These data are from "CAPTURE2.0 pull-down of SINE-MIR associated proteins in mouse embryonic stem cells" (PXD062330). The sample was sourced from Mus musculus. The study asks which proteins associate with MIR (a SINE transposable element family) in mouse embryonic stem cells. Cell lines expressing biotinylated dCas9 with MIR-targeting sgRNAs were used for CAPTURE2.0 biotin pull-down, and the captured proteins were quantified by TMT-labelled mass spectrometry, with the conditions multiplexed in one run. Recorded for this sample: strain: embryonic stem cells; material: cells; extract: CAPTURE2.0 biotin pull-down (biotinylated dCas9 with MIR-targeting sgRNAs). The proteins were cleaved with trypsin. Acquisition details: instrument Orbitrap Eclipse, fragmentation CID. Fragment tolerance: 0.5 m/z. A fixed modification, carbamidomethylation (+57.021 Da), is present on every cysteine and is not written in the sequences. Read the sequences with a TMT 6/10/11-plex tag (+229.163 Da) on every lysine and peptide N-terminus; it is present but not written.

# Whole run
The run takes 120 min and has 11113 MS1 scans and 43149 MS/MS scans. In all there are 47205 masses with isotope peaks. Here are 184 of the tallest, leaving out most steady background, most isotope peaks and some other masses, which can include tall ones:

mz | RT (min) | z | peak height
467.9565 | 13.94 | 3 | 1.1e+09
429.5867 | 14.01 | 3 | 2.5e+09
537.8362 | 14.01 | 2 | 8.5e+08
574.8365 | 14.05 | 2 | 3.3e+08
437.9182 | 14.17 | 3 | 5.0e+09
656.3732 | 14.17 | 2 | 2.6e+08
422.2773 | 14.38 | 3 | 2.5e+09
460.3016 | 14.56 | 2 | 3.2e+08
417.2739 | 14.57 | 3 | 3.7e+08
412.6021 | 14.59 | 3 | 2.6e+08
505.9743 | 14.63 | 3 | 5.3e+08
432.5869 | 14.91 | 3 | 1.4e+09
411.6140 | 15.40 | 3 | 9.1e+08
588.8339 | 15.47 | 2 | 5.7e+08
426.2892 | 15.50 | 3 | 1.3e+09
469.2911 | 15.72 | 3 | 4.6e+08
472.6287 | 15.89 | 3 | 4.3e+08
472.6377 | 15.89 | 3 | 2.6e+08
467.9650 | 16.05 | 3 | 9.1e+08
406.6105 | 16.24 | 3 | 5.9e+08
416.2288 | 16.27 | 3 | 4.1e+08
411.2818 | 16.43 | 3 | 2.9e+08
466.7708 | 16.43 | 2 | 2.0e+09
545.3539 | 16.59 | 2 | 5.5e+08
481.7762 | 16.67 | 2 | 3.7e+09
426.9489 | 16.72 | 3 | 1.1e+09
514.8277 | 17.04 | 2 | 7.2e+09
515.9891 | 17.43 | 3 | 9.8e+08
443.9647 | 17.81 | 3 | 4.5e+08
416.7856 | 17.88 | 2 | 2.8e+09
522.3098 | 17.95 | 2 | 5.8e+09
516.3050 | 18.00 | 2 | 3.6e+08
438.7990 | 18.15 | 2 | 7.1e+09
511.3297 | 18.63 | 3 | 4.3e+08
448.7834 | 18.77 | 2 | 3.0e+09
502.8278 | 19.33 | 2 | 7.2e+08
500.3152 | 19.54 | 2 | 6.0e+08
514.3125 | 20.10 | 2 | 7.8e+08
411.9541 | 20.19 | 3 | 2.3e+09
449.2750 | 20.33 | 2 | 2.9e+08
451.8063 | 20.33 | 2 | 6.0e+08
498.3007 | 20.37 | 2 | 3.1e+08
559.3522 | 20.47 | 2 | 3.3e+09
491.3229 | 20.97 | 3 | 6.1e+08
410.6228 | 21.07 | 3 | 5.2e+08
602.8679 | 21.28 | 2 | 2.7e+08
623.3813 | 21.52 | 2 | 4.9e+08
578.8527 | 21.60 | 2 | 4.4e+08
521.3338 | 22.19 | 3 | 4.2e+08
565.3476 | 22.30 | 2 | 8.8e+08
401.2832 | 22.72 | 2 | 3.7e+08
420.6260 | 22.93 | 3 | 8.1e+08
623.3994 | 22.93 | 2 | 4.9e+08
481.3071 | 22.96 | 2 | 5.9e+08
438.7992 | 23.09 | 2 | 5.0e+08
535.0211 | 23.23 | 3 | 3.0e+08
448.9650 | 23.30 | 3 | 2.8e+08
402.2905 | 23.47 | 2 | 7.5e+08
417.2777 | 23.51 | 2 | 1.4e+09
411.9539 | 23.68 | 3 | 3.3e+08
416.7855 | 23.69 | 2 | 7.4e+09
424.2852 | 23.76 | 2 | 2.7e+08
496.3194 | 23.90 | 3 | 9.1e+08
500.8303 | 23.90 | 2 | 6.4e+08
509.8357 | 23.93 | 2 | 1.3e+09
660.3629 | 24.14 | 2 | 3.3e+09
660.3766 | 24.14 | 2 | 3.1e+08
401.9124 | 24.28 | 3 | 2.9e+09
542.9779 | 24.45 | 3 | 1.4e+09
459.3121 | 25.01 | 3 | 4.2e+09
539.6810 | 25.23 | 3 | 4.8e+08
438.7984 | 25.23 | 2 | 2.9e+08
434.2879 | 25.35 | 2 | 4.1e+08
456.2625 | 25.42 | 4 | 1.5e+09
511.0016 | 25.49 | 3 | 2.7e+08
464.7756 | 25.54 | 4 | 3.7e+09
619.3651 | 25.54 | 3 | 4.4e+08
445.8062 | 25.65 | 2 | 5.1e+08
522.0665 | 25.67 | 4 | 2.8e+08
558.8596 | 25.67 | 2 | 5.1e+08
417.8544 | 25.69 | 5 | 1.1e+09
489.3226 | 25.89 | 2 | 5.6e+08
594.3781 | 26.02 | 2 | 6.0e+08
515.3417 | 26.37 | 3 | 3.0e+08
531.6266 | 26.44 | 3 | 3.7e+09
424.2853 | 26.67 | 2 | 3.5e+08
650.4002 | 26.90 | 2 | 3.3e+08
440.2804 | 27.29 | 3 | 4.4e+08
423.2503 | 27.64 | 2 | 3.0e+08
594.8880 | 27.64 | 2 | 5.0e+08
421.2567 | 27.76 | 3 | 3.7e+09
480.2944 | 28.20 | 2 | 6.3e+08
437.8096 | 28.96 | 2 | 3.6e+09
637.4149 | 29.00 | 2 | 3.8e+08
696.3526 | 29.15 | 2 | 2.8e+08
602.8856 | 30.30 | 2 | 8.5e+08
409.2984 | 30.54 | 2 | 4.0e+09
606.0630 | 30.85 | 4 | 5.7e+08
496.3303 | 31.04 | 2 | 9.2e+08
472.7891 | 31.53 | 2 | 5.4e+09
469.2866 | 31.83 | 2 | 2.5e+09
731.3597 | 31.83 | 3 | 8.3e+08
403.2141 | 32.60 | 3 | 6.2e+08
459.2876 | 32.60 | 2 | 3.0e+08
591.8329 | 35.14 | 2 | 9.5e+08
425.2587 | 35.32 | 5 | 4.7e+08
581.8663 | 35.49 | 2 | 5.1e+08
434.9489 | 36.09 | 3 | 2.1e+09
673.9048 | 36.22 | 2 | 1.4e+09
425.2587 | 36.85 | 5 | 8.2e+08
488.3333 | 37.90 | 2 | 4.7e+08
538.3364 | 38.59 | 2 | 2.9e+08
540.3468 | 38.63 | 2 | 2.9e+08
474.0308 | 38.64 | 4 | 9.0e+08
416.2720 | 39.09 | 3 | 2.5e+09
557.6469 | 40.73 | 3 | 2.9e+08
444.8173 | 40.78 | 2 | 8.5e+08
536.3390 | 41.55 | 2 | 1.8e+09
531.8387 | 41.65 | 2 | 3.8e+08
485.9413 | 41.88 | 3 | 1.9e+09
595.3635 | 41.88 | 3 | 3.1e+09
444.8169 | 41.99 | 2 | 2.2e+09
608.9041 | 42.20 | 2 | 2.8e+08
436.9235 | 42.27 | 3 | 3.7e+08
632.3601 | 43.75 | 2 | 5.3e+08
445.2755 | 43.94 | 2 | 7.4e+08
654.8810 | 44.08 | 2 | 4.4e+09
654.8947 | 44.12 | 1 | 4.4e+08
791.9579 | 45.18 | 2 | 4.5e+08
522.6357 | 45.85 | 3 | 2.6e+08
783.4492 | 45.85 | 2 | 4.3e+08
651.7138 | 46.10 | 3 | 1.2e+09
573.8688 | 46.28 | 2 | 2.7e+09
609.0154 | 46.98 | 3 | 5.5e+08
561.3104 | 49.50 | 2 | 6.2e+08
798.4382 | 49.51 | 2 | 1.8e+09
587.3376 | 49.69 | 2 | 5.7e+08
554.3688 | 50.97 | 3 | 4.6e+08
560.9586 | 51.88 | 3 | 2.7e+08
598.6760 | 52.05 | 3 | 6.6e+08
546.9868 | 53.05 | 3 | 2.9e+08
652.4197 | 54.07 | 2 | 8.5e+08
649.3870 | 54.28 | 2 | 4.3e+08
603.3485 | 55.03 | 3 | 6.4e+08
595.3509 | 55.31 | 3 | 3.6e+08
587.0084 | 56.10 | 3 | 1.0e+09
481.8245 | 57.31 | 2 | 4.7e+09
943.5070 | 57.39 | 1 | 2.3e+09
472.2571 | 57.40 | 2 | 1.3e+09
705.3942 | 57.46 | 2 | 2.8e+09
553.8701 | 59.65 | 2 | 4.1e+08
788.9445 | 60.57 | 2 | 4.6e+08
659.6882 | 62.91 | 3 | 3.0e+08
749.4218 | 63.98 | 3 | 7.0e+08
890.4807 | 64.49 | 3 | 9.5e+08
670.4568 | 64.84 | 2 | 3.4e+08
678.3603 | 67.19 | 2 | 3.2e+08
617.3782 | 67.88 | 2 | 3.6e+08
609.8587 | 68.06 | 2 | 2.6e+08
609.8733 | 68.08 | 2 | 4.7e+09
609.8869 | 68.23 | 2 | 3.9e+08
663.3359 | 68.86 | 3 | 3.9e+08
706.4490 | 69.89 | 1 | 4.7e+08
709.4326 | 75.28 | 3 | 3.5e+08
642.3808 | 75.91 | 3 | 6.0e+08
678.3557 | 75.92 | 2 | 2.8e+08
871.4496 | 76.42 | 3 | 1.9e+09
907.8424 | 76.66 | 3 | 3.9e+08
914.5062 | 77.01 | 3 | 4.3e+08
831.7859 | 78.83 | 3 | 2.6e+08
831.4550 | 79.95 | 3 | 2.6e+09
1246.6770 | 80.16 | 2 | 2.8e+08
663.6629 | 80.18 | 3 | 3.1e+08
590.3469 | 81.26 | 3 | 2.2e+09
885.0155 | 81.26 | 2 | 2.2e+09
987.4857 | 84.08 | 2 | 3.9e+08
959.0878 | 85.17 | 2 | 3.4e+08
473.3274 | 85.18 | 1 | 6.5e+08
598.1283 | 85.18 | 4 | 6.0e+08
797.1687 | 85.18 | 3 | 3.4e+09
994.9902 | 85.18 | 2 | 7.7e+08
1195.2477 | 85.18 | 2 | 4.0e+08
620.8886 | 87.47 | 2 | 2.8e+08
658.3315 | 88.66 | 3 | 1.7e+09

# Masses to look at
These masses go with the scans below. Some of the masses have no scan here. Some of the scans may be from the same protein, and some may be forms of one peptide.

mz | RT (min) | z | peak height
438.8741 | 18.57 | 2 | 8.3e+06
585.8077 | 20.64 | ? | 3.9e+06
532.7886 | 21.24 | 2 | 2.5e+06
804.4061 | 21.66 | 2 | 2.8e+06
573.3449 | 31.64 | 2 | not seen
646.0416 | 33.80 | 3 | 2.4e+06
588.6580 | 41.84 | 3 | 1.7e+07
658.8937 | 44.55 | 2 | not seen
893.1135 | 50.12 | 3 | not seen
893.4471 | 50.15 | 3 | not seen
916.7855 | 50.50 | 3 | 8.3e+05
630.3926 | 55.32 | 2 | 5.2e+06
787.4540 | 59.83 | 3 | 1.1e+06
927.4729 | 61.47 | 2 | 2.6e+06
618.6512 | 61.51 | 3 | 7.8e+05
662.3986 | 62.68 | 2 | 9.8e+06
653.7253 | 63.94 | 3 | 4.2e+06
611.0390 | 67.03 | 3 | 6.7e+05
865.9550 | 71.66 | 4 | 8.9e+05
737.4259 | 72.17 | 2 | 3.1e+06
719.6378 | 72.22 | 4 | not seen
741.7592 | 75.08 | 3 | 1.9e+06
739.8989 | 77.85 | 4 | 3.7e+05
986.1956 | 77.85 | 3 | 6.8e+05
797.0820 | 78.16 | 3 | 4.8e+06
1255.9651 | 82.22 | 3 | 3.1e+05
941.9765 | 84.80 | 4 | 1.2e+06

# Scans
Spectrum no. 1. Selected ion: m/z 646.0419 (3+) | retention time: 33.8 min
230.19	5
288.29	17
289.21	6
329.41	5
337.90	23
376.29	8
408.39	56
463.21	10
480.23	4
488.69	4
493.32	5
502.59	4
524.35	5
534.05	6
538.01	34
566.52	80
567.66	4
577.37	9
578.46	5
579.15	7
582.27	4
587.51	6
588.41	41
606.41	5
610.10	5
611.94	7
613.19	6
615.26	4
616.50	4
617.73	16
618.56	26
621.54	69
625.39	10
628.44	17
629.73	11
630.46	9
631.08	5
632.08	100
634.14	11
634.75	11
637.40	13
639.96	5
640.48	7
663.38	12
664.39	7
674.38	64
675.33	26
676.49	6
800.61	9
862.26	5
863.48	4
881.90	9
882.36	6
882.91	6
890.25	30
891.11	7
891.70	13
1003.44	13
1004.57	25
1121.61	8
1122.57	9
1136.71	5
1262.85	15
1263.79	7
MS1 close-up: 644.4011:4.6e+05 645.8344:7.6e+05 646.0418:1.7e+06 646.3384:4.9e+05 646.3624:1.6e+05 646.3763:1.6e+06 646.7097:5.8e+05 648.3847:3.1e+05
Putative IDs:
#1 KLDSTAGMPNSK (0.99)
From: Proliferation marker protein Ki-67 (Mki67, E9PVX6)
Fragment matches:
m/z 337.90: y4 2+
m/z 376.29: y1
m/z 408.39: b3 2+
m/z 463.21: y2
m/z 538.01: b6 2+
m/z 566.52: b7 2+
m/z 577.37: y3
m/z 587.51: b1
m/z 618.56: y10 2+
m/z 632.08: b8 2+
m/z 674.38: y4
m/z 862.26: y6
m/z 1003.44: b5
m/z 1121.61: y9
m/z 1262.85: b8
m/z 1263.79: b8 isotope

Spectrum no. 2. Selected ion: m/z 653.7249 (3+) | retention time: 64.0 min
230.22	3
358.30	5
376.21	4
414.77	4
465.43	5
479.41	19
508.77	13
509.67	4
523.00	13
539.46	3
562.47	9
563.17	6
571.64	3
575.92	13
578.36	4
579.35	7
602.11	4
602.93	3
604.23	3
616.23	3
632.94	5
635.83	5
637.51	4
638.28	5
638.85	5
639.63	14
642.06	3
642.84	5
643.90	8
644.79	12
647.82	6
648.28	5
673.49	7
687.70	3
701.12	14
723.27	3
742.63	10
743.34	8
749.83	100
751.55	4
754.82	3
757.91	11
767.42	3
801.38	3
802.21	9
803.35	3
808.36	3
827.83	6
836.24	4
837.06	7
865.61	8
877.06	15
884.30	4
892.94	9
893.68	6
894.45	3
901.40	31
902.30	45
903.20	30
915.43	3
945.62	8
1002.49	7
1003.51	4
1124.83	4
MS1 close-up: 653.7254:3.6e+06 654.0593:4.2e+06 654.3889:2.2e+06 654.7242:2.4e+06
Putative IDs:
#1 QKLESIENLTGLR (0.99)
From: Proliferation marker protein Ki-67 (Mki67, E9PVX6)
Fragment matches:
m/z 479.41: b4 2+
m/z 523.00: b5 2+
m/z 579.35: b6 2+
m/z 643.90: b7 2+
m/z 673.49: y6
m/z 701.12: b8 2+
m/z 757.91: b9 2+
m/z 801.38: y12 2+
m/z 892.94: b12 2+
m/z 915.43: y8
m/z 1002.49: y9
m/z 1003.51: y9 isotope

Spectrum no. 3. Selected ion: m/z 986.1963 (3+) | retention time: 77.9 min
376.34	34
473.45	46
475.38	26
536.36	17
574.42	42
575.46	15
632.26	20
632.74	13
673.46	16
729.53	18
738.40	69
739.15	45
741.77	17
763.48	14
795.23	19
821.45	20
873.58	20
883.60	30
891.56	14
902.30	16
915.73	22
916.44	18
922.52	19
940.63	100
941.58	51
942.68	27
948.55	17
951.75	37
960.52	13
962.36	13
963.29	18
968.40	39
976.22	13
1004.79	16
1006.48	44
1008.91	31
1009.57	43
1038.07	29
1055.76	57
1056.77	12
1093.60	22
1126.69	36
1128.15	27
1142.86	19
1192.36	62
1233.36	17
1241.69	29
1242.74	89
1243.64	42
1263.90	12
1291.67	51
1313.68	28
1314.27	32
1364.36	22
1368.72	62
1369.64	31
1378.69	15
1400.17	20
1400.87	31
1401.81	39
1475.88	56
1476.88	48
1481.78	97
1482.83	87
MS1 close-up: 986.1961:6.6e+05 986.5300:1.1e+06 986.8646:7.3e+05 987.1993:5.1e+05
Putative IDs:
#1 DITGFQDSFQIPDHAN(deam)GPLVVVK (0.98)
From: Proliferation marker protein Ki-67 (Mki67, E9PVX6)
Fragment matches:
m/z 376.34: y1
m/z 475.38: y2
m/z 574.42: y3
m/z 575.46: y3 isotope
m/z 673.46: y4
m/z 729.53: y12-H2O 2+
m/z 738.40: y12 2+
m/z 741.77: b11 2+
m/z 763.48: b5
m/z 795.23: y13 2+
m/z 873.58: b6-H2O
m/z 883.60: y6
m/z 891.56: b6
m/z 916.44: b14 2+
m/z 940.63: y7
m/z 941.58: y7 isotope
m/z 951.75: b15 2+
m/z 976.22: y16 2+
m/z 1006.48: b7
m/z 1008.91: b16 2+
m/z 1055.76: y8
m/z 1056.77: y8 isotope
m/z 1093.60: b8
m/z 1126.69: y9
m/z 1142.86: b19 2+
m/z 1192.36: b20 2+
m/z 1263.90: y10
m/z 1368.72: b10
m/z 1369.64: b10 isotope
m/z 1378.69: y11
m/z 1475.88: y12
m/z 1476.88: y12 isotope
m/z 1481.78: b11
m/z 1482.83: b11 isotope

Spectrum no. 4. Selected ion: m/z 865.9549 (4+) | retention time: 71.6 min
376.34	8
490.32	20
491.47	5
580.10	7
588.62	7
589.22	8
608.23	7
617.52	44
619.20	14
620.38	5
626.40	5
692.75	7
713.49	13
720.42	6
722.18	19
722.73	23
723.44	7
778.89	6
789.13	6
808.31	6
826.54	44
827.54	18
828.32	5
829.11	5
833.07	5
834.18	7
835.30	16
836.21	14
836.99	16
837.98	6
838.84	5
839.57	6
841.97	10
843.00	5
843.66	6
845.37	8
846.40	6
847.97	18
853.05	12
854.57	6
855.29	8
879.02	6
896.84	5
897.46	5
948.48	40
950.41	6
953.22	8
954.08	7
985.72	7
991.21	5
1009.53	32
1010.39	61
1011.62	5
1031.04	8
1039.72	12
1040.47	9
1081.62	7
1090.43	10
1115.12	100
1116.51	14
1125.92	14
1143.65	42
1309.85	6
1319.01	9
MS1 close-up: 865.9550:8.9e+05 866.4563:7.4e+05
Putative IDs:
#1 ISPVSLPQCATGEVVHIPIGPEDDTENK (0.99)
From: Proliferation marker protein Ki-67 (Mki67, E9PVX6)
Fragment matches:
m/z 376.34: y1
m/z 490.32: y2
m/z 491.47: y2 isotope
m/z 617.52: y9 2+
m/z 626.40: b4
m/z 713.49: b5
m/z 720.42: y4
m/z 778.89: y12 2+
m/z 826.54: b6
m/z 827.54: b6 isotope
m/z 835.30: y5 or b14 2+
m/z 950.41: y6
m/z 953.22: b16 2+
m/z 1009.53: b17 2+
m/z 1039.72: y17 2+
m/z 1040.47: y27 3+
m/z 1090.43: y18 2+
m/z 1115.12: b19 2+
m/z 1116.51: y19-H2O 2+
m/z 1125.92: y19 2+

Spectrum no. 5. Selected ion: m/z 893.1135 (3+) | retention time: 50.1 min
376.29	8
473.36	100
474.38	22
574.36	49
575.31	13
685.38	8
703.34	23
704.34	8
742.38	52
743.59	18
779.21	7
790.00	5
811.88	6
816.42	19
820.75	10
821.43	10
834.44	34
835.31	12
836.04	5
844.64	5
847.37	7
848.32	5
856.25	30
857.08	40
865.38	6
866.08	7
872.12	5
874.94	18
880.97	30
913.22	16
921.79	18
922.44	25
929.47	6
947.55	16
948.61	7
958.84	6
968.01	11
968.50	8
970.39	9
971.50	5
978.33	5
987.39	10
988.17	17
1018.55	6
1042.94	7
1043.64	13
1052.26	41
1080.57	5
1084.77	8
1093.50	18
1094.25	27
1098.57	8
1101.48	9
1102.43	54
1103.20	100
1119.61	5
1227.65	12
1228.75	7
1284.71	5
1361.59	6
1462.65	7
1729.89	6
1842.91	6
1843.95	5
Putative IDs:
#1 DAGTPAPMQEGN(deam)GTTAIMETPK with an M+1 precursor (0.90)
From: Proliferation marker protein Ki-67 (Mki67, E9PVX6)
Fragment matches:
m/z 376.29: y1
m/z 473.36: y2
m/z 474.38: y2 isotope
m/z 574.36: y3
m/z 575.31: y3 isotope
m/z 685.38: y4-H2O
m/z 703.34: y4
m/z 704.34: y4 isotope
m/z 742.38: b6
m/z 790.00: y13 2+
m/z 816.42: y5-H2O
m/z 834.44: y5
m/z 835.31: y5 isotope
m/z 865.38: b16 2+
m/z 913.22: b17-H2O 2+
m/z 921.79: b17 2+
m/z 929.47: y6-H2O
m/z 947.55: y6
m/z 948.61: y6 isotope
m/z 968.01: y16 2+
m/z 970.39: b8
m/z 971.50: b8 isotope
m/z 987.39: b18 2+
m/z 1018.55: y7
m/z 1052.26: y18 2+ or b19 2+
m/z 1080.57: b9-H2O
m/z 1093.50: b20-H2O 2+ or y19-H2O 2+
m/z 1098.57: b9
m/z 1102.43: b20 2+ or y19 2+
m/z 1119.61: y8
m/z 1227.65: b10
m/z 1228.75: b10 isotope
m/z 1284.71: b11
m/z 1729.89: b16
m/z 1842.91: b17
m/z 1843.95: b17 isotope

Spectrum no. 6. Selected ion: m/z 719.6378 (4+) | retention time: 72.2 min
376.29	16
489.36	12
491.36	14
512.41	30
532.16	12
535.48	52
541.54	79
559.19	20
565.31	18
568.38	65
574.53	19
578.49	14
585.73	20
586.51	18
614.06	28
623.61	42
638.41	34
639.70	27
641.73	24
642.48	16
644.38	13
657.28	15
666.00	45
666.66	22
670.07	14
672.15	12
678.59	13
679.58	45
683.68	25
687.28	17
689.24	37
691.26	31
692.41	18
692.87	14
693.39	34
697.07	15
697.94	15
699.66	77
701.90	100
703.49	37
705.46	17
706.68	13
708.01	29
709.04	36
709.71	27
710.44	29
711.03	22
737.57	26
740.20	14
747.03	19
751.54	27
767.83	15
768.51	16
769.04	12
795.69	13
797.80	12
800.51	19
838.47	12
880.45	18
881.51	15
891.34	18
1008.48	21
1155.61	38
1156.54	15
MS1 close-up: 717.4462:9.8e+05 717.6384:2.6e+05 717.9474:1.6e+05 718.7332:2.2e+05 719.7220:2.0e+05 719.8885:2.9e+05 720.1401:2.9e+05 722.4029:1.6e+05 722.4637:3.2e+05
Putative IDs:
#1 EKVQPLEDHSVFQELFQTSR (0.85)
From: Proliferation marker protein Ki-67 (Mki67, E9PVX6)
Fragment matches:
m/z 376.29: y6 2+
m/z 491.36: y4
m/z 541.54: b10 3+
m/z 578.49: y9 2+
m/z 623.61: b12 3+
m/z 638.41: y5
m/z 699.66: b8 2+
m/z 740.20: y12 2+
m/z 751.54: y6
m/z 797.80: y13 2+
m/z 880.45: y7
m/z 1008.48: y8
m/z 1155.61: y9
m/z 1156.54: y9 isotope

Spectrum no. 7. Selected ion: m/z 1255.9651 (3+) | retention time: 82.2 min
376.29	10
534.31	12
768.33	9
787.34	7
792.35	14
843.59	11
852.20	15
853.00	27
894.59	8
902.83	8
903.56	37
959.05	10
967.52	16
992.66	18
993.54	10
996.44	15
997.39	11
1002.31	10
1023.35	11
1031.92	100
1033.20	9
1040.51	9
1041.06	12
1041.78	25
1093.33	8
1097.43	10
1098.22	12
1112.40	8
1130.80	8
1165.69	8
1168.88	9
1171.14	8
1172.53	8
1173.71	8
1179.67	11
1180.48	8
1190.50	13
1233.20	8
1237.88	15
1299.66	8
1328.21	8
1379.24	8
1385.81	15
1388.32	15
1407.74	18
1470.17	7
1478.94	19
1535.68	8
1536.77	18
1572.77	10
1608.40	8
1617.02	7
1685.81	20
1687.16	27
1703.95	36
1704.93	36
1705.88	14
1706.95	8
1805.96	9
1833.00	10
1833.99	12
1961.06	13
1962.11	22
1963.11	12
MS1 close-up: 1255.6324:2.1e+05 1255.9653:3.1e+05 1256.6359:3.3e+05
Putative IDs:
#1 AQPLEDLDGFQELFQTPAGAN(deam)DSVTVEESAK (0.55)
#2 AQPLEDLDGFQELFQTPAGANDSVTVEESAK with an M+1 precursor (0.20)
#3 AQPLEDLDGFQELFQ(deam)TPAGANDSVTVEESAK (0.05)
From: Proliferation marker protein Ki-67 (Mki67, E9PVX6)
Fragment matches for the leading candidate:
m/z 376.29: y1
m/z 534.31: y3
m/z 768.33: b5
m/z 792.35: y5
m/z 853.00: y15 2+
m/z 894.59: y16-H2O 2+
m/z 903.56: y16 2+
m/z 967.52: y17 2+
m/z 992.66: y7
m/z 993.54: y7 isotope
m/z 996.44: b7
m/z 997.39: b7 isotope
m/z 1031.92: b16 2+
m/z 1041.06: y18 2+
m/z 1097.43: y19 2+
m/z 1179.67: b20 2+
m/z 1299.66: y22 2+
m/z 1328.21: y23 2+
m/z 1385.81: y24 2+
m/z 1478.94: b26-H2O 2+
m/z 1536.77: y13
m/z 1572.77: b12
m/z 1617.02: b28 2+
m/z 1685.81: b13
m/z 1805.96: y16
m/z 1833.00: b14
m/z 1833.99: b14 isotope
m/z 1961.06: b15

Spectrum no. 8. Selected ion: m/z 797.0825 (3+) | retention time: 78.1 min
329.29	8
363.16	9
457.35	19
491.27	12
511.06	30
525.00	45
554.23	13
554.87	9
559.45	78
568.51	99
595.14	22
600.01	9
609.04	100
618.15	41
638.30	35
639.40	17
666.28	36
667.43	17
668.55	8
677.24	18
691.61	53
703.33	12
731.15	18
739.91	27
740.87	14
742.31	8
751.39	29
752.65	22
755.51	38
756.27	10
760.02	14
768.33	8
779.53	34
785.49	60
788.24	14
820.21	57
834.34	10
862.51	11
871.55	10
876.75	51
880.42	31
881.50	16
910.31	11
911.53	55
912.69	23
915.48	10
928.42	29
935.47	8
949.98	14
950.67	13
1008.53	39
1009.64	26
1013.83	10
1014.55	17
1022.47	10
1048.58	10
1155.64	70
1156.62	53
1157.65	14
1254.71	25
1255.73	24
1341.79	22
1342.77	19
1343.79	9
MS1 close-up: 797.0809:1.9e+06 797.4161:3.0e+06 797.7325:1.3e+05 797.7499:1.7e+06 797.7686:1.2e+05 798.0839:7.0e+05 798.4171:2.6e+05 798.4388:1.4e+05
Against scan 6, this peptide measures about 486.30 Da lighter. Recurring here: scan 6's y4, y5, y6, y7, y8, y9 and y12 2+.
Putative IDs:
#1 VQPLEDHSVFQELFQTSR (0.99)
From: Proliferation marker protein Ki-67 (Mki67, E9PVX6)
Fragment matches:
m/z 329.29: b1
m/z 363.16: y3
m/z 457.35: b2
m/z 491.27: y4
m/z 525.00: b7 2+
m/z 554.23: b3
m/z 568.51: b8 2+
m/z 609.04: b9-H2O 2+
m/z 618.15: b9 2+
m/z 638.30: y5
m/z 639.40: y5 isotope
m/z 691.61: b10 2+
m/z 739.91: y12 2+
m/z 751.39: y6
m/z 755.51: b11 2+
m/z 820.21: b12 2+
m/z 876.75: b13 2+
m/z 880.42: y7
m/z 881.50: y7 isotope
m/z 911.53: b6
m/z 912.69: b6 isotope
m/z 949.98: b14 2+
m/z 1008.53: y8
m/z 1009.64: y8 isotope
m/z 1048.58: b7
m/z 1155.64: y9
m/z 1156.62: y9 isotope
m/z 1254.71: y10
m/z 1255.73: y10 isotope
m/z 1341.79: y11
m/z 1342.77: y11 isotope

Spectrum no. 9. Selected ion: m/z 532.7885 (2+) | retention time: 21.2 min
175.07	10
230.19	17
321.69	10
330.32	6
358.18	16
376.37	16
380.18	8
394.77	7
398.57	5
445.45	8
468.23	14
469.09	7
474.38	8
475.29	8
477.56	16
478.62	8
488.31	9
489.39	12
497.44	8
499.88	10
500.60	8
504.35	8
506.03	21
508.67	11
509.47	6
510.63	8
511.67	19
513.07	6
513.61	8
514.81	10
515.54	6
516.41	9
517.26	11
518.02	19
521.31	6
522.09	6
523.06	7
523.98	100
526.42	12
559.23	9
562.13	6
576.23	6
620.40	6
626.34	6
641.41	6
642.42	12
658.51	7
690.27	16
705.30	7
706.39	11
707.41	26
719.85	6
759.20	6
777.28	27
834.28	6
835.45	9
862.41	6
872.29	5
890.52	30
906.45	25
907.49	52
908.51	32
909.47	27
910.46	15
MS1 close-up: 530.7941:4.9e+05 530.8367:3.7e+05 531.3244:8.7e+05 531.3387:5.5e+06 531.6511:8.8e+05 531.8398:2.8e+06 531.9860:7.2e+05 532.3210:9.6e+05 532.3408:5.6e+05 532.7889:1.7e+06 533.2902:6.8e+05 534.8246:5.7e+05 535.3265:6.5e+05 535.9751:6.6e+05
Putative IDs:
#1 QSNMSLR (0.98)
From: Proliferation marker protein Ki-67 (Mki67, E9PVX6)
Fragment matches:
m/z 175.07: y1
m/z 330.32: a1
m/z 358.18: b1
m/z 445.45: b2
m/z 488.31: y4-H2O
m/z 506.03: y4
m/z 523.98: precursor-H2O 2+
m/z 559.23: b3
m/z 620.40: y5
m/z 690.27: b4
m/z 707.41: y6
m/z 759.20: b5-H2O
m/z 777.28: b5
m/z 862.41: a6
m/z 872.29: b6-H2O
m/z 890.52: b6

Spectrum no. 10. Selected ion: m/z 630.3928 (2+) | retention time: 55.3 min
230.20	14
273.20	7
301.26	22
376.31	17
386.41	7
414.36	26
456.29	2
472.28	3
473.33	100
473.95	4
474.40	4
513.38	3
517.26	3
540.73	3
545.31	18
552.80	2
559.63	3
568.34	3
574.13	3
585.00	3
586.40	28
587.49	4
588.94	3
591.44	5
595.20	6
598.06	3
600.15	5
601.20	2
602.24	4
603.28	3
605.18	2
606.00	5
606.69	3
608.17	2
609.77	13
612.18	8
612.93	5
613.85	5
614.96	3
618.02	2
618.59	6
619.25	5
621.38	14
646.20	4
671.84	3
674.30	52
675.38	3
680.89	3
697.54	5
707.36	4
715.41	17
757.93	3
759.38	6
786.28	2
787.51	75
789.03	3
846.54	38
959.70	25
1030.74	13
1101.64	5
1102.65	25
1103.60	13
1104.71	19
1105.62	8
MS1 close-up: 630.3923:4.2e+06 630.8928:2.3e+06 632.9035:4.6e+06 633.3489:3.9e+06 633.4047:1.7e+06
Putative IDs:
#1 AIMEIPK (0.99)
From: Proliferation marker protein Ki-67 (Mki67, E9PVX6)
Fragment matches:
m/z 273.20: a1
m/z 301.26: b1
m/z 376.31: y1
m/z 386.41: a2
m/z 414.36: b2
m/z 456.29: y2-NH3
m/z 473.33: y2
m/z 545.31: b3
m/z 568.34: y3-H2O
m/z 586.40: y3
m/z 587.49: y3 isotope
m/z 621.38: precursor-H2O 2+
m/z 674.30: b4
m/z 675.38: b4 isotope
m/z 697.54: y4-H2O
m/z 715.41: y4
m/z 787.51: b5
m/z 846.54: y5
m/z 959.70: y6

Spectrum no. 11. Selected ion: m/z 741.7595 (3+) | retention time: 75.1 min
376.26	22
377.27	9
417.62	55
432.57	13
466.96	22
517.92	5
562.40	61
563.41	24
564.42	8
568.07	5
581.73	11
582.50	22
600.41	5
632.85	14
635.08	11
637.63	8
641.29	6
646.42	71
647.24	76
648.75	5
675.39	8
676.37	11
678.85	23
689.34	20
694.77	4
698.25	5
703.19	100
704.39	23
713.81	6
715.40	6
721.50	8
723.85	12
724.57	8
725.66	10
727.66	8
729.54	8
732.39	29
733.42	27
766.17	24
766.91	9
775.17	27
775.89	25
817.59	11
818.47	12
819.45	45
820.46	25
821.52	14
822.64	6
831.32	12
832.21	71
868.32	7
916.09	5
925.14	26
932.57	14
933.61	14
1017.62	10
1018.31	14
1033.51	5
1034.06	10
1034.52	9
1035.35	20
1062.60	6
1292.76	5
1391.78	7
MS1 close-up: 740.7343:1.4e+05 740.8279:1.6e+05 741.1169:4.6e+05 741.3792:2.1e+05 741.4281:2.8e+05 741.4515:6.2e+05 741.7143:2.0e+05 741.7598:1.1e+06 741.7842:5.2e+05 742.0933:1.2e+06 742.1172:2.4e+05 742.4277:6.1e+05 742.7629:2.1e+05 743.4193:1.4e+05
Putative IDs:
#1 KMDVTEEISGLWK (0.99)
From: Proliferation marker protein Ki-67 (Mki67, E9PVX6)
Fragment matches:
m/z 376.26: y1
m/z 417.62: b3 2+
m/z 466.96: y6 2+ or b4 2+
m/z 562.40: y2
m/z 563.41: y2 isotope
m/z 581.73: b6 2+
m/z 646.42: y9 2+ or b7 2+
m/z 675.39: y3
m/z 703.19: b8 2+
m/z 715.40: y4-NH3
m/z 732.39: y4
m/z 766.17: b10-H2O 2+
m/z 775.17: b10 2+
m/z 819.45: y5
m/z 820.46: y5 isotope
m/z 831.32: b11 2+
m/z 932.57: y6 or b4
m/z 1033.51: b5

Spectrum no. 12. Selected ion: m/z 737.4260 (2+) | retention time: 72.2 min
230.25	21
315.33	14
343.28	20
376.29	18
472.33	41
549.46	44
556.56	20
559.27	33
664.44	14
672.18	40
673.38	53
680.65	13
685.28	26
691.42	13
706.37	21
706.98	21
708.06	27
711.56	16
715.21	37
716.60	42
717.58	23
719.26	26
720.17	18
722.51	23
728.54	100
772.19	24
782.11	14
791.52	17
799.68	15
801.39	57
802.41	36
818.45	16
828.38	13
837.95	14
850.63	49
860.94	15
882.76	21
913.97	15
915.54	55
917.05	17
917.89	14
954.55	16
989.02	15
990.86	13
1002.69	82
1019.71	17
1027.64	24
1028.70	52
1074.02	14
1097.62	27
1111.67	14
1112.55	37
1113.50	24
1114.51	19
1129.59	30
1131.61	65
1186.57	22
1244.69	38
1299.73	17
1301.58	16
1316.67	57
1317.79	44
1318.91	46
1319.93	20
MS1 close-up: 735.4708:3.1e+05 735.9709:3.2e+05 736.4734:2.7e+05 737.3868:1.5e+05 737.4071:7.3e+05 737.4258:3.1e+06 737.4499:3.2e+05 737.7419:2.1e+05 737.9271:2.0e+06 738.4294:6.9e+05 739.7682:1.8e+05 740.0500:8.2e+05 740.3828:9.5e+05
Compared with scan 2, this peptide measures about 485.32 Da lighter. Recurring here: that scan's y6, y8 and y9.
Putative IDs:
#1 LESIENLTGLR (0.99)
From: Proliferation marker protein Ki-67 (Mki67, E9PVX6)
Fragment matches:
m/z 315.33: a1
m/z 343.28: b1
m/z 472.33: b2
m/z 559.27: b3 or y5
m/z 673.38: y6
m/z 728.54: precursor-H2O 2+
m/z 801.39: b5
m/z 802.41: y7
m/z 915.54: y8
m/z 1002.69: y9
m/z 1028.70: b7
m/z 1111.67: b8-H2O
m/z 1112.55: b8-NH3
m/z 1113.50: b8-NH3 isotope
m/z 1129.59: b8
m/z 1131.61: y10
m/z 1186.57: b9
m/z 1299.73: b10

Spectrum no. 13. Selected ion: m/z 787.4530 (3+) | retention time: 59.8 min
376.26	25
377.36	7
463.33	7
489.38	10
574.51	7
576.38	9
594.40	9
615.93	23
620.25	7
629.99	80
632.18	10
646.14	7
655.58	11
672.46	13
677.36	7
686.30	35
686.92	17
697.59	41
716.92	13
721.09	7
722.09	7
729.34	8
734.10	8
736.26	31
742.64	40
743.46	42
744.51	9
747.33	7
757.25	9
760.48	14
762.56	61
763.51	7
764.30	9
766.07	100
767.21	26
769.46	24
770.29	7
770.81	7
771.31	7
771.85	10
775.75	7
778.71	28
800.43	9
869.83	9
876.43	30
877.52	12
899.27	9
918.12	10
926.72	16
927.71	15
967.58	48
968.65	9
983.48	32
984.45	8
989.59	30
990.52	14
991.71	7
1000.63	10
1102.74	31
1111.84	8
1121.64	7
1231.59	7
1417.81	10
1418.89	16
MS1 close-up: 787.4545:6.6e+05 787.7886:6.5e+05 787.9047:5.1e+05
Putative IDs:
#1 IALQSPQPGHIINPASMK (0.99)
From: Proliferation marker protein Ki-67 (Mki67, E9PVX6)
Fragment matches:
m/z 376.26: y1
m/z 377.36: y1 isotope
m/z 489.38: y2-H2O
m/z 576.38: y3-H2O
m/z 594.40: y3
m/z 620.25: y9 2+
m/z 629.99: b10 2+
m/z 655.58: b4
m/z 677.36: b11-H2O 2+
m/z 686.30: b11 2+
m/z 697.59: y11 2+
m/z 734.10: b12-H2O 2+
m/z 742.64: b5 or b12 2+
m/z 762.56: y5
m/z 763.51: y5 isotope
m/z 800.43: b13 2+
m/z 876.43: y6
m/z 877.52: y6 isotope
m/z 967.58: b7
m/z 968.65: b7 isotope
m/z 989.59: y7
m/z 990.52: y7 isotope
m/z 1000.63: y17-H2O 2+
m/z 1102.74: y8
m/z 1121.64: b9

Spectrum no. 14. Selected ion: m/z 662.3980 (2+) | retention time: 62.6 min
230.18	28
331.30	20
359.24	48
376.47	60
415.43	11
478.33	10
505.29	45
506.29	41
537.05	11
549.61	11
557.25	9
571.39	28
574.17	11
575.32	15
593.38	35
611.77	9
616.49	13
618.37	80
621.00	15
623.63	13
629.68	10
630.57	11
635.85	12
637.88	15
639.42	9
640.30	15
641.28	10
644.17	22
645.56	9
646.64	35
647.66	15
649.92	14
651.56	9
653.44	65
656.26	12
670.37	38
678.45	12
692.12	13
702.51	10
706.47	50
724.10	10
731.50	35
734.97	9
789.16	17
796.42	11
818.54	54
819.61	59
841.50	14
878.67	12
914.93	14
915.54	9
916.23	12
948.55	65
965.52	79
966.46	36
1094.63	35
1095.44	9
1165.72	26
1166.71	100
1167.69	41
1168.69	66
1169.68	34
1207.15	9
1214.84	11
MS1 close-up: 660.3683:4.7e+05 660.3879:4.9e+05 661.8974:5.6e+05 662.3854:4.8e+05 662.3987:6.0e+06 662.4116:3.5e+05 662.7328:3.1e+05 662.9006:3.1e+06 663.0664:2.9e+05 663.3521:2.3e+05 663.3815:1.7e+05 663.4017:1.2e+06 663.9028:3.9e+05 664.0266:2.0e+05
Putative IDs:
#1 EFSILEK (0.99)
From: Proliferation marker protein Ki-67 (Mki67, E9PVX6)
Fragment matches:
m/z 331.30: a1
m/z 359.24: b1
m/z 376.47: y1
m/z 478.33: a2
m/z 505.29: y2
m/z 575.32: b3-H2O
m/z 593.38: b3
m/z 618.37: y3
m/z 653.44: precursor-H2O 2+
m/z 678.45: a4
m/z 706.47: b4
m/z 731.50: y4
m/z 818.54: y5
m/z 819.61: b5
m/z 948.55: b6
m/z 965.52: y6
m/z 966.46: y6 isotope

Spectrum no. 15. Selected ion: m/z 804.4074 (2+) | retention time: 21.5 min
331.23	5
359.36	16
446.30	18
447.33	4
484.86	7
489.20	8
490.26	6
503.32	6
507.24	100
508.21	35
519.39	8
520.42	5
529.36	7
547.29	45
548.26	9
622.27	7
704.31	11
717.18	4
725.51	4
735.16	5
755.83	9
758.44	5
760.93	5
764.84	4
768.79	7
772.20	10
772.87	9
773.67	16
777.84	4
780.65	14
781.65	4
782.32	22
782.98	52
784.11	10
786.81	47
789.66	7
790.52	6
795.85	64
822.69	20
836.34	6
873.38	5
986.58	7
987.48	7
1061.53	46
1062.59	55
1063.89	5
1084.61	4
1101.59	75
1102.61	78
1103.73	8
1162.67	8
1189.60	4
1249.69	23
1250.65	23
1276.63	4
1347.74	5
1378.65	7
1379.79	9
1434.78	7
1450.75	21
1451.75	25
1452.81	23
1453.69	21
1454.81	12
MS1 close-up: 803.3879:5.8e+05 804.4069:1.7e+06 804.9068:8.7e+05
Putative IDs:
#1 ESTPQTLDSSASR (0.99)
From: Proliferation marker protein Ki-67 (Mki67, E9PVX6)
Fragment matches:
m/z 331.23: a1
m/z 359.36: b1 or y7-H2O 2+
m/z 446.30: b2
m/z 447.33: b2 isotope
m/z 489.20: y5-H2O
m/z 507.24: y5
m/z 508.21: y5 isotope
m/z 519.39: a3
m/z 529.36: b3-H2O
m/z 547.29: b3
m/z 548.26: b3 isotope
m/z 622.27: y6
m/z 795.85: precursor-H2O 2+
m/z 836.34: y8
m/z 873.38: b6
m/z 986.58: b7
m/z 1061.53: y10
m/z 1084.61: b8-NH3
m/z 1101.59: b8
m/z 1162.67: y11
m/z 1249.69: y12

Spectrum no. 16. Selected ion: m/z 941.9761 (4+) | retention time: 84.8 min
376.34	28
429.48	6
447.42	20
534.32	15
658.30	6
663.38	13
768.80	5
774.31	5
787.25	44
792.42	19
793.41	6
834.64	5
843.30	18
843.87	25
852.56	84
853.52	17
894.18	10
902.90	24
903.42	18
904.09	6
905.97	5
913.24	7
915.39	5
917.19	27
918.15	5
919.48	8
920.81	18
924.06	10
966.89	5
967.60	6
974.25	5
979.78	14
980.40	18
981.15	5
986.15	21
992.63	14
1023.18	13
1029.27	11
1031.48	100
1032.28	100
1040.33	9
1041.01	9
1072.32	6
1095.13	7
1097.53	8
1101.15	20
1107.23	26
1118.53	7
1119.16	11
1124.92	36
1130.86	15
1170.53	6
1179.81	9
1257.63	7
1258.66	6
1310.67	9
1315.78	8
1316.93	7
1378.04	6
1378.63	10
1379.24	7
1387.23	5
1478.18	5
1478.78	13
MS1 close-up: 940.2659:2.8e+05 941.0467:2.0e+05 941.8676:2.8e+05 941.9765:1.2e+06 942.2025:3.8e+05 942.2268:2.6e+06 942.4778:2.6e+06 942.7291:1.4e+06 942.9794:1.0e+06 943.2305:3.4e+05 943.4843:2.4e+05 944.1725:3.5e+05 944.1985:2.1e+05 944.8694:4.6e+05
Putative IDs:
#1 AQPLEDLDGFQELFQTPAGANDSVTVEESAK (0.99)
From: Proliferation marker protein Ki-67 (Mki67, E9PVX6)
Fragment matches:
m/z 376.34: y1
m/z 447.42: y2
m/z 534.32: y3
m/z 663.38: y4
m/z 792.42: y5
m/z 793.41: y5 isotope
m/z 852.56: y15 2+
m/z 894.18: y16-H2O 2+
m/z 902.90: y16 2+
m/z 917.19: b14 2+
m/z 966.89: y17 2+
m/z 981.15: b15 2+
m/z 992.63: y7
m/z 1031.48: b16 2+
m/z 1041.01: y18 2+
m/z 1097.53: y19 2+
m/z 1170.53: b20-H2O 2+
m/z 1179.81: b20 2+
m/z 1315.78: b10
m/z 1316.93: b10 isotope
m/z 1387.23: b24 2+
m/z 1478.18: b26-H2O 2+
m/z 1478.78: y12

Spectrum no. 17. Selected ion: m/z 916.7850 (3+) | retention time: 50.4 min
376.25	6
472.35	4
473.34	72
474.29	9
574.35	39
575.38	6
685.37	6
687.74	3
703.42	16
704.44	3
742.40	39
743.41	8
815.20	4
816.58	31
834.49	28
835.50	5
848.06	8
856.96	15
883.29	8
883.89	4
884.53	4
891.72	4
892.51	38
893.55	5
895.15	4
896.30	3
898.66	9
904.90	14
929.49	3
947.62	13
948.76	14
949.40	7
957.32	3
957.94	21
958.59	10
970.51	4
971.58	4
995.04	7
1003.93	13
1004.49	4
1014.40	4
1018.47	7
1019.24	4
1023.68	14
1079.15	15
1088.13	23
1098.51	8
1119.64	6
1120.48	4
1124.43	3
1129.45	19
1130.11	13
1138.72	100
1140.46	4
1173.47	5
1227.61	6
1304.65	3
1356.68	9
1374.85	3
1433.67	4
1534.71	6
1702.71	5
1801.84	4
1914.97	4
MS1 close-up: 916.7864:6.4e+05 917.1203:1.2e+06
Putative IDs:
#1 DAGTPAPMQEEN(deam)GTTAIMETPK (0.95)
From: Proliferation marker protein Ki-67 (Mki67, E9PVX6)
Fragment matches:
m/z 376.25: y1
m/z 473.34: y2
m/z 474.29: y2 isotope
m/z 574.35: b4 or y3
m/z 685.37: y4-H2O
m/z 703.42: y4
m/z 704.44: y4 isotope
m/z 742.40: b6
m/z 743.41: b6 isotope
m/z 834.49: y5
m/z 835.50: y5 isotope
m/z 856.96: b15-H2O 2+
m/z 892.51: b16-H2O 2+
m/z 929.49: y6-H2O
m/z 947.62: y6
m/z 957.94: b17 2+
m/z 970.51: b8
m/z 995.04: y16-H2O 2+
m/z 1003.93: y16 2+
m/z 1014.40: b18-H2O 2+
m/z 1018.47: y7
m/z 1023.68: b18 2+
m/z 1079.15: b19-H2O 2+ or y18-H2O 2+
m/z 1088.13: b19 2+ or y18 2+
m/z 1098.51: b9
m/z 1119.64: y8
m/z 1120.48: y8 isotope
m/z 1129.45: b20-H2O 2+ or y19-H2O 2+
m/z 1138.72: y19 2+ or b20 2+
m/z 1227.61: b10
m/z 1356.68: b11
m/z 1801.84: b16
m/z 1914.97: b17

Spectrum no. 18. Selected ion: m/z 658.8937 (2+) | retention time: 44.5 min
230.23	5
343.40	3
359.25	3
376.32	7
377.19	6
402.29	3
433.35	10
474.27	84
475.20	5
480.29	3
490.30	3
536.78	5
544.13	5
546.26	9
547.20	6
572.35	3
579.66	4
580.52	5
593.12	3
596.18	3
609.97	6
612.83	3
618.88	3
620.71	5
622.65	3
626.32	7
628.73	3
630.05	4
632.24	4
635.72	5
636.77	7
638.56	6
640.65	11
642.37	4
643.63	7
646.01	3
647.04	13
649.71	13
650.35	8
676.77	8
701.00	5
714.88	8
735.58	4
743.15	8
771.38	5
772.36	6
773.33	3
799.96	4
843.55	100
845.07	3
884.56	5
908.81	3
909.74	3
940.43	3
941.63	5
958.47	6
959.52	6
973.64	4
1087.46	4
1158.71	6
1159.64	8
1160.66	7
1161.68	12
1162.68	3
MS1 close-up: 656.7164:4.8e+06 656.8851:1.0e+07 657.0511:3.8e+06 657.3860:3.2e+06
Putative IDs:
#1 EDPSILGK (0.90)
From: Proliferation marker protein Ki-67 (Mki67, E9PVX6)
Fragment matches:
m/z 376.32: y1
m/z 433.35: y2
m/z 474.27: b2
m/z 475.20: b2 isotope
m/z 546.26: y3
m/z 649.71: precursor-H2O 2+
m/z 771.38: b5
m/z 843.55: y6
m/z 884.56: b6

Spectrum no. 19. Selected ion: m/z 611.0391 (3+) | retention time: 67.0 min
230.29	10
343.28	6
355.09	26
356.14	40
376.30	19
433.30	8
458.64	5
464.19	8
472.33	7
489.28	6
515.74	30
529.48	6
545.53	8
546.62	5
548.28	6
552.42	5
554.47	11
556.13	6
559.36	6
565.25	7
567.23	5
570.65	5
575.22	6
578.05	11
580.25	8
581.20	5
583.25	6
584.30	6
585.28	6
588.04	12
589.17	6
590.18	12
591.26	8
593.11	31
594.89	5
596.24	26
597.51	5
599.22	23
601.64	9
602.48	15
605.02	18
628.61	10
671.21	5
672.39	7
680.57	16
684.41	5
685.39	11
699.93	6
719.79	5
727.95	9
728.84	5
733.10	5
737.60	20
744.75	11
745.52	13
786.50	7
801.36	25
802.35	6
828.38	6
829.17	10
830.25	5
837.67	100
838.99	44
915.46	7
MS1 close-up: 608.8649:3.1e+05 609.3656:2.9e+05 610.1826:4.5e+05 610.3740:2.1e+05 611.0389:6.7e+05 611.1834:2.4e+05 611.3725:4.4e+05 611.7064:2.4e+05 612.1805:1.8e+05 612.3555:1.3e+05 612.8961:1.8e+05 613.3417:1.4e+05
Compared with scan 12, this peptide measures about 357.26 Da heavier. Shared peaks include scan 12's b1, b2 and b5.
Putative IDs:
#1 LESIENLTGLRK (0.99)
From: Proliferation marker protein Ki-67 (Mki67, E9PVX6)
Fragment matches:
m/z 343.28: b1
m/z 376.30: y1
m/z 472.33: b2
m/z 515.74: y7 2+
m/z 559.36: b3
m/z 580.25: y8 2+
m/z 605.02: precursor-H2O 3+
m/z 672.39: b4
m/z 680.57: y10 2+
m/z 685.39: y4-NH3
m/z 744.75: y11 2+
m/z 786.50: y5-NH3
m/z 801.36: b5
m/z 802.35: b5 isotope
m/z 915.46: b6

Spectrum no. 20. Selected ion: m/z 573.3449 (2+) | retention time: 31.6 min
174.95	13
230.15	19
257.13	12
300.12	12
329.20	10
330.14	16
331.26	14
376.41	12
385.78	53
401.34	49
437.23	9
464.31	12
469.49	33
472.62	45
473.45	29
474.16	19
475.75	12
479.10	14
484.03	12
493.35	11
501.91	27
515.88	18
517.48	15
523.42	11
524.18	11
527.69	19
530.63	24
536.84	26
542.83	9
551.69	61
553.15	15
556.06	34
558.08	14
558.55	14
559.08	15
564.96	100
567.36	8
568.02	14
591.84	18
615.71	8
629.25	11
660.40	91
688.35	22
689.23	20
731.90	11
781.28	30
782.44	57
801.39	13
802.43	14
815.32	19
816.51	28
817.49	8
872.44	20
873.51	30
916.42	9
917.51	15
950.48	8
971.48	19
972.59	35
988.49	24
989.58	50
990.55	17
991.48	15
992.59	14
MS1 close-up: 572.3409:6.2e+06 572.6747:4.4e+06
Putative IDs:
#1 TSVGNIAVR (0.98)
From: Proliferation marker protein Ki-67 (Mki67, E9PVX6)
Fragment matches:
m/z 174.95: y1
m/z 257.13: y2-NH3
m/z 629.25: y6
m/z 688.35: b5
m/z 801.39: b6
m/z 815.32: y8
m/z 872.44: b7
m/z 971.48: b8

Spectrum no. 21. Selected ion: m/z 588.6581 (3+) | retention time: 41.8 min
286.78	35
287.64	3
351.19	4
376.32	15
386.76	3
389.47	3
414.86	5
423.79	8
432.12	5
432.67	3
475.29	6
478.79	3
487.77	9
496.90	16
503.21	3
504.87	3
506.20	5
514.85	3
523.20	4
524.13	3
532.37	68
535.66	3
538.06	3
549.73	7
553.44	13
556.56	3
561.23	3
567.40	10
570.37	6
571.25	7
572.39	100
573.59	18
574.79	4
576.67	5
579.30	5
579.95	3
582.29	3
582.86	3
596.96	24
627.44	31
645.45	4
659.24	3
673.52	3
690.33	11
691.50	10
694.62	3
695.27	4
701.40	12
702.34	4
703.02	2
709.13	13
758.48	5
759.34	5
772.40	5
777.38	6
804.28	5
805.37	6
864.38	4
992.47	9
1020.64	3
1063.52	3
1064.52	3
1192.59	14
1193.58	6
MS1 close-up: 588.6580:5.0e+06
Putative IDs:
#1 MSLESSQAEPVK (0.99)
From: Proliferation marker protein Ki-67 (Mki67, E9PVX6)
Fragment matches:
m/z 286.78: y3 2+
m/z 351.19: y4 2+
m/z 376.32: y1
m/z 386.76: y5 2+
m/z 432.67: b6 2+
m/z 475.29: y2
m/z 487.77: b7-H2O 2+
m/z 496.90: b7 2+
m/z 532.37: b8 2+
m/z 561.23: b3
m/z 572.39: y3
m/z 573.59: y3 isotope
m/z 596.96: b9 2+
m/z 690.33: b4
m/z 701.40: y4
m/z 759.34: b5-H2O
m/z 772.40: y5
m/z 777.38: b5
m/z 864.38: b6
m/z 992.47: b7
m/z 1063.52: b8
m/z 1064.52: b8 isotope
m/z 1192.59: b9
m/z 1193.58: b9 isotope

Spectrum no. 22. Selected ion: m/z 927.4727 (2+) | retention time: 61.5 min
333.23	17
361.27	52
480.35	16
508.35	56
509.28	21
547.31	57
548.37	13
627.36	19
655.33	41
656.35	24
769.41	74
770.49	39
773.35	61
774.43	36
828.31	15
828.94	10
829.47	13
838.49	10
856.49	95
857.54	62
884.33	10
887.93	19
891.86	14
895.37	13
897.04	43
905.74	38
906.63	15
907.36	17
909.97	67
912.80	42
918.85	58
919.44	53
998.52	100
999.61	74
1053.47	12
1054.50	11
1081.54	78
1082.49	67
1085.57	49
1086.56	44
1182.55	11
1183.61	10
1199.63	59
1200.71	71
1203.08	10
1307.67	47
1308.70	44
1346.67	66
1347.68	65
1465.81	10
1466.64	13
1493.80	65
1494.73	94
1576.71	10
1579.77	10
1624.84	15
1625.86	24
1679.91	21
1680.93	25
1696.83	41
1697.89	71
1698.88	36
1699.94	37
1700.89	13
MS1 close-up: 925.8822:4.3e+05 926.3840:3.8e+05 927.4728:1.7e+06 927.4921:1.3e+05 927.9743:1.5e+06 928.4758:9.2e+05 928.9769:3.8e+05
Putative IDs:
#1 MFFNSPQPESAITR (0.99)
From: Proliferation marker protein Ki-67 (Mki67, E9PVX6)
Fragment matches:
m/z 333.23: a1
m/z 361.27: b1
m/z 480.35: a2
m/z 508.35: b2
m/z 509.28: b2 isotope
m/z 547.31: y5
m/z 548.37: y5 isotope
m/z 627.36: a3
m/z 655.33: b3
m/z 769.41: b4
m/z 770.49: b4 isotope
m/z 773.35: y7
m/z 774.43: y7 isotope
m/z 838.49: b5-H2O
m/z 856.49: b5
m/z 857.54: b5 isotope
m/z 918.85: precursor-H2O 2+
m/z 919.44: precursor-NH3 2+
m/z 998.52: y9
m/z 999.61: y9 isotope
m/z 1081.54: b7
m/z 1082.49: b7 isotope
m/z 1085.57: y10
m/z 1182.55: y11-NH3
m/z 1183.61: y11-NH3 isotope
m/z 1199.63: y11
m/z 1307.67: b9
m/z 1308.70: b9 isotope
m/z 1346.67: y12
m/z 1347.68: y12 isotope
m/z 1465.81: b11
m/z 1493.80: y13
m/z 1679.91: b13
m/z 1680.93: b13 isotope

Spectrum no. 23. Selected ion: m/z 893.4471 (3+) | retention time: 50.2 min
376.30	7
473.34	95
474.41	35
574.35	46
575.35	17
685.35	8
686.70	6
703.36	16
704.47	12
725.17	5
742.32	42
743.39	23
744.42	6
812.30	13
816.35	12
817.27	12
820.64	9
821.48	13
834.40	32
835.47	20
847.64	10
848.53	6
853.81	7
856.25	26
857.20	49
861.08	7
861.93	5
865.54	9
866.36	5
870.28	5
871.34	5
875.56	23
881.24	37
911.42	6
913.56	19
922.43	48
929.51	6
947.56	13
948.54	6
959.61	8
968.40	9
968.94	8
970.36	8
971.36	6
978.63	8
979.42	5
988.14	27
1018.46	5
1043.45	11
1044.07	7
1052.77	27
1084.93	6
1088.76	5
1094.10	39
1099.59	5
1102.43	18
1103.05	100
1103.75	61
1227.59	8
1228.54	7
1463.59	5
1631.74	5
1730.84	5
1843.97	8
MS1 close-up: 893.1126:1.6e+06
Putative IDs:
#1 DAGTPAPMQEGN(deam)GTTAIMETPK with an M+2 precursor (0.75)
#2 DAGTPAPMQ(deam)EGNGTTAIMETPK with an M+2 precursor (0.10)
From: Proliferation marker protein Ki-67 (Mki67, E9PVX6)
Fragment matches for the leading candidate:
m/z 376.30: y1
m/z 473.34: y2
m/z 474.41: y2 isotope
m/z 574.35: y3 or b4
m/z 685.35: y4-H2O
m/z 703.36: y4
m/z 742.32: b6
m/z 743.39: b6 isotope
m/z 816.35: y5-H2O
m/z 834.40: y5
m/z 835.47: y5 isotope
m/z 853.81: y14 2+
m/z 856.25: b16-H2O 2+
m/z 865.54: b16 2+
m/z 922.43: b17 2+
m/z 929.51: y6-H2O
m/z 947.56: y6
m/z 948.54: y6 isotope
m/z 968.40: y16 2+
m/z 970.36: b8
m/z 971.36: b8 isotope
m/z 978.63: b18-H2O 2+
m/z 1018.46: y7
m/z 1102.43: b20 2+ or y19 2+
m/z 1227.59: b10
m/z 1228.54: b10 isotope

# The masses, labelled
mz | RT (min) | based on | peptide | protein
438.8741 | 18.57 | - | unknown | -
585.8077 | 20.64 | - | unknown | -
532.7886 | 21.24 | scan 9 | QSNMSLR | Mki67
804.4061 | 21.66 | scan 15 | ESTPQTLDSSASR | Mki67
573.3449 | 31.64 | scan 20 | TSVGNIAVR | Mki67
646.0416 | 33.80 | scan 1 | KLDSTAGMPNSK | Mki67
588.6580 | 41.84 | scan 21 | MSLESSQAEPVK | Mki67
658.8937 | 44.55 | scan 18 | EDPSILGK | Mki67
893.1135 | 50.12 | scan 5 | DAGTPAPMQEGN(deam)GTTAIMETPK with an M+1 precursor | Mki67
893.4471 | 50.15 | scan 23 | DAGTPAPMQEGN(deam)GTTAIMETPK with an M+2 precursor (uncertain) | Mki67
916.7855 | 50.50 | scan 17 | DAGTPAPMQEEN(deam)GTTAIMETPK | Mki67
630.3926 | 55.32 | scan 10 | AIMEIPK | Mki67
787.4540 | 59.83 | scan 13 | IALQSPQPGHIINPASMK | Mki67
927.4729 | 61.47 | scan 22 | MFFNSPQPESAITR | Mki67
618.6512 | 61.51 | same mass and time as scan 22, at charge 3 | MFFNSPQPESAITR | Mki67
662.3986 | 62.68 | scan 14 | EFSILEK | Mki67
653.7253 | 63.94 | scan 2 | QKLESIENLTGLR | Mki67
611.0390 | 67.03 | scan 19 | LESIENLTGLRK | Mki67
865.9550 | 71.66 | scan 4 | ISPVSLPQCATGEVVHIPIGPEDDTENK | Mki67
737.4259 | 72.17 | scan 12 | LESIENLTGLR | Mki67
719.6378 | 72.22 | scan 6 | EKVQPLEDHSVFQELFQTSR | Mki67
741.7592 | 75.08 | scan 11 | KMDVTEEISGLWK | Mki67
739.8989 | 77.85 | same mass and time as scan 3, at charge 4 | DITGFQDSFQIPDHAN(deam)GPLVVVK | Mki67
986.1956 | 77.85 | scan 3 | DITGFQDSFQIPDHAN(deam)GPLVVVK | Mki67
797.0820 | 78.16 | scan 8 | VQPLEDHSVFQELFQTSR | Mki67
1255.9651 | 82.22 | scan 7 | AQPLEDLDGFQELFQTPAGAN(deam)DSVTVEESAK (modification uncertain) | Mki67
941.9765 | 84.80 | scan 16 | AQPLEDLDGFQELFQTPAGANDSVTVEESAK | Mki67

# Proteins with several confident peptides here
- Scans 1, 2, 3, 4, 5, 6, 7, 8, 9, 10, 11, 12, 13, 14, 15, 16, 17, 18, 19, 20, 21, 22 and 23: 21 peptides of Proliferation marker protein Ki-67 (Mki67, E9PVX6). These scans cover residues 1276-1297, 1320-1362, 1382-1389, 1419-1432, 1439-1461, 1465-1478, 1532-1543, 1609-1621, 1640-1646, 1667-1686, 1722-1730, 1733-1760, 1764-1776, 1821-1838, 1840-1846, 1851-1857 and 1865-1886 of its 3177 residues.